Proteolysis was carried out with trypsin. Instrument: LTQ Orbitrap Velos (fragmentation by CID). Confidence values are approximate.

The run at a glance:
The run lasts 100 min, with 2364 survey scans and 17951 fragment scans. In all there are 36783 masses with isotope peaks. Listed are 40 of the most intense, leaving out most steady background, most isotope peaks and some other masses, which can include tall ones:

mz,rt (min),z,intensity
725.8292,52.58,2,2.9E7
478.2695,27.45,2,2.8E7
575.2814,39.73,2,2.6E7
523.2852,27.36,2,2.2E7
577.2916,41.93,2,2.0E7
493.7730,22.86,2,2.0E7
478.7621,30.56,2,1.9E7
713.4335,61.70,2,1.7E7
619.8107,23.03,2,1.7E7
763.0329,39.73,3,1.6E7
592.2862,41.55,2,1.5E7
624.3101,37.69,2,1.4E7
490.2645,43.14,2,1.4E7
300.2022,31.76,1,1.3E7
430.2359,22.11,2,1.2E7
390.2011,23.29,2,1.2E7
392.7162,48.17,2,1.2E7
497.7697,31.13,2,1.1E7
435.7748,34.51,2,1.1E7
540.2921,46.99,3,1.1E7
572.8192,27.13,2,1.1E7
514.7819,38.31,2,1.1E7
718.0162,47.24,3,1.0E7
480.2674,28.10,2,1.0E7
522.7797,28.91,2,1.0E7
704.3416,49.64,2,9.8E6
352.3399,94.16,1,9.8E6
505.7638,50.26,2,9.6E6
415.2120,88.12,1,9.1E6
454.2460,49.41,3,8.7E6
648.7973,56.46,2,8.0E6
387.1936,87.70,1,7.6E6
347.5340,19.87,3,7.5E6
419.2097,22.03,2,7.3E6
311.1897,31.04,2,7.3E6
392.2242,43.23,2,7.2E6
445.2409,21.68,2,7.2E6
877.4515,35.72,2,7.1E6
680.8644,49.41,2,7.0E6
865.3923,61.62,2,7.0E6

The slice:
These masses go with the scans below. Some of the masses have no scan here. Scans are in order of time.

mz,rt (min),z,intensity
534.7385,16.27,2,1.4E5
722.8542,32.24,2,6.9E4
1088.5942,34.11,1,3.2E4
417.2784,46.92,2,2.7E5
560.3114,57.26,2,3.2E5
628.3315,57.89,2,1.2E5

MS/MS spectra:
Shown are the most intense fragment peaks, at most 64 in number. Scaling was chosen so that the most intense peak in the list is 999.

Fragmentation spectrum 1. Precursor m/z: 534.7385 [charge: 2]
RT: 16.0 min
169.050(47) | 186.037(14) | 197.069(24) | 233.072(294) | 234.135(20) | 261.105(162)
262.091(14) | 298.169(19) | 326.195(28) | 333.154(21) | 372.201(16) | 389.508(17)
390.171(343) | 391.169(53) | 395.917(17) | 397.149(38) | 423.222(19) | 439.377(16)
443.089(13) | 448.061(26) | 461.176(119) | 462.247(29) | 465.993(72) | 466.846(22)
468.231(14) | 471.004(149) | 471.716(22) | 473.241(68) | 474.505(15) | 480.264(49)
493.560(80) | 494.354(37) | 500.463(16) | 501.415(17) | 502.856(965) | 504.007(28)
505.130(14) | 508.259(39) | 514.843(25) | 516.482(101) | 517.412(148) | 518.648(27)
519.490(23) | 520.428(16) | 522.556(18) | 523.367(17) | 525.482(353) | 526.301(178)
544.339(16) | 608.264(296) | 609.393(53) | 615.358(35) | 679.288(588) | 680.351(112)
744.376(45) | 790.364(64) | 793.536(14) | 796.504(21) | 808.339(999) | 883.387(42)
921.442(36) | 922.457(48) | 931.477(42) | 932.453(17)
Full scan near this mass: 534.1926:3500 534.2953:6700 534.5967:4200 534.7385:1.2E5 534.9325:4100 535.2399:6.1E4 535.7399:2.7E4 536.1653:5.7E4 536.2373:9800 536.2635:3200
Peak assignments:
608.264,y6
808.339,y8
921.442,y9
390.171,b3
679.288,b6
372.201,y4-H2O
473.241,y5-CH4SO
790.364,y8-H2O
262.091,int. M[+15.9949]GG
391.169,b3 iso1
Proposed peptide: M[+15.9949]IEAAM[+15.9949]GGEK, probability 0.99

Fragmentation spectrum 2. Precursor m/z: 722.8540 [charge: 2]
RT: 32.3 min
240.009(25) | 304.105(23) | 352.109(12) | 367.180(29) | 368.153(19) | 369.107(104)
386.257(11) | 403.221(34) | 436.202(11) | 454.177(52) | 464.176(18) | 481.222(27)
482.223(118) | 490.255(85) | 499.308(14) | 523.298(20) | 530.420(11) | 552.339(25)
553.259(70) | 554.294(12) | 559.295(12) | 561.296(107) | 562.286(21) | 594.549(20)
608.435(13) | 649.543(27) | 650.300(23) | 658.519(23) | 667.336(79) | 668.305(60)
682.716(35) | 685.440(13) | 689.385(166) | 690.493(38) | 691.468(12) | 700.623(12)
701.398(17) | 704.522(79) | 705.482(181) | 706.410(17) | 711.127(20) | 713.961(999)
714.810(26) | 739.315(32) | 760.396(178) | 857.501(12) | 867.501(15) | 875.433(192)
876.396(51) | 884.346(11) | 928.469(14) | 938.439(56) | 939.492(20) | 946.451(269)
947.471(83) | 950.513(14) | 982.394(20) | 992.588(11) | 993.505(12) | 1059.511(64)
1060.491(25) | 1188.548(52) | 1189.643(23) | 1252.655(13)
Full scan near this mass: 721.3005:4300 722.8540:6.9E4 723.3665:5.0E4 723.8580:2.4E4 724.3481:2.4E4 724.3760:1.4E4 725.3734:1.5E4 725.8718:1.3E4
Peak assignments:
403.221,y3
490.255,y4
561.296,y5
760.396,y7
875.433,y8
946.451,y9
1059.511,y10
1188.548,y11
928.469,y9-H2O
650.300,y12-NH3^2
368.153,b3-H2O
481.222,b4-H2O
482.223,b4-NH3
553.259,b5-NH3
668.305,b6-NH3
739.315,b7-NH3
938.439,b9-NH3
Proposed peptide: QQEIADAQASVER, probability 0.99

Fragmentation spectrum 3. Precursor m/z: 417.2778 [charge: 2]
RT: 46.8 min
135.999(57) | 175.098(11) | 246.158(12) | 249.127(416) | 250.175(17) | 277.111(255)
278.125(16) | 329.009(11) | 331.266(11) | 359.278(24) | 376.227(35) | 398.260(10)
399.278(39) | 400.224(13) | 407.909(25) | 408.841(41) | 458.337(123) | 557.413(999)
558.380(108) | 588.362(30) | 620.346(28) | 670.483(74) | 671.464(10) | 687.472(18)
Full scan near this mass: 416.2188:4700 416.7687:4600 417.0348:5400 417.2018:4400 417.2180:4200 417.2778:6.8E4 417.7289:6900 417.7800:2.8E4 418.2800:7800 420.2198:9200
Peak assignments:
359.278,y3
458.337,y4
557.413,y5
670.483,y6
376.227,b3
588.362,b5
687.472,b6
Proposed peptide: YLVVLVK, probability 0.99

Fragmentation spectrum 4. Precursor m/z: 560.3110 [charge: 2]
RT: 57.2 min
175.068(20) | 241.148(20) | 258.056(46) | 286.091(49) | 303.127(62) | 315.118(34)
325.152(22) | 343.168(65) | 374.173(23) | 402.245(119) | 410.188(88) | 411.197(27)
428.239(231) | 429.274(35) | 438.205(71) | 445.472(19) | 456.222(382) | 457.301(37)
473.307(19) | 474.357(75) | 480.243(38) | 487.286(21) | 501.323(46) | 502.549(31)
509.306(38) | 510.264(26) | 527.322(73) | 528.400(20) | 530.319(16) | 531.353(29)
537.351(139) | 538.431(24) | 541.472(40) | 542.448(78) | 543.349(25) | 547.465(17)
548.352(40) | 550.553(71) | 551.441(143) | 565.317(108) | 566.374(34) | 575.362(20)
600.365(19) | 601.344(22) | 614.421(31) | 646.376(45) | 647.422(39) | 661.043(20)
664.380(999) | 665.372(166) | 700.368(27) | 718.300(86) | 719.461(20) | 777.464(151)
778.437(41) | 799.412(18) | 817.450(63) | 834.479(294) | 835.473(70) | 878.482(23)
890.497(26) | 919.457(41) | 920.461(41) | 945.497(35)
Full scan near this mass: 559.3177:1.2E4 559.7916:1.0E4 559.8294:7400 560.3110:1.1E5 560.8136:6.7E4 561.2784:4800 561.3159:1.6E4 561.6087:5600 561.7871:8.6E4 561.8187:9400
Peak assignments:
402.245,y3
565.317,y4
664.380,y5
777.464,y6
834.479,y7
343.168,b4
817.450,b8
945.497,b9
325.152,b4-H2O
700.368,b7-H2O
799.412,b8-H2O
835.473,y7 iso1
Proposed peptide: N[+0.9840]GLGIVYVQR, probability 0.98

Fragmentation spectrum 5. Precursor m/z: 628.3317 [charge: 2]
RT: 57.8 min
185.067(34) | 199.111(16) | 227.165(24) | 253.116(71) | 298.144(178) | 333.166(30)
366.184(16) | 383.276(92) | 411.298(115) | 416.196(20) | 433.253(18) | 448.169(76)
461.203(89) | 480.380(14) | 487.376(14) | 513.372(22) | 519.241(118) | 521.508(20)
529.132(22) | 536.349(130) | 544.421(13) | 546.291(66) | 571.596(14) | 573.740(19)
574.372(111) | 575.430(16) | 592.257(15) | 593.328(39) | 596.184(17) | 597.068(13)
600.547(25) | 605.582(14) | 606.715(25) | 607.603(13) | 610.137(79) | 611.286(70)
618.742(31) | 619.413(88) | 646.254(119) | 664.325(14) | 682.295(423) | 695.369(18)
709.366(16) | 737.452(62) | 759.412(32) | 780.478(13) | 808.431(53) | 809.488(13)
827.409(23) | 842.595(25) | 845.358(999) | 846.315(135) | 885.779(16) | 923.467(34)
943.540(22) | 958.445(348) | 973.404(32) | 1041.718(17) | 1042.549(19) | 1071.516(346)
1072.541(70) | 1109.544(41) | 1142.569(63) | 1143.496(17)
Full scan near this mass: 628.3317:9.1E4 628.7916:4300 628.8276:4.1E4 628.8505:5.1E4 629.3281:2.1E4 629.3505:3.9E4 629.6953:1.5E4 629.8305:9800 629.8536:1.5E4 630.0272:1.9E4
Peak assignments:
333.166,y3
519.241,y5
682.295,y6
845.358,y7
958.445,y8
1071.516,y9
1142.569,y10
411.298,b4
574.372,b5
737.452,b6
808.431,b7
923.467,b8
1109.544,b10
Proposed peptide: IALLYYADGEK, probability 0.99

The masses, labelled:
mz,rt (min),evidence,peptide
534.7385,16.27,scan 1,M[+15.9949]IEAAM[+15.9949]GGEK
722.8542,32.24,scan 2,QQEIADAQASVER
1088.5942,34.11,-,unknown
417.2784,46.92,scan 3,YLVVLVK
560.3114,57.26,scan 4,N[+0.9840]GLGIVYVQR
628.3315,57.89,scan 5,IALLYYADGEK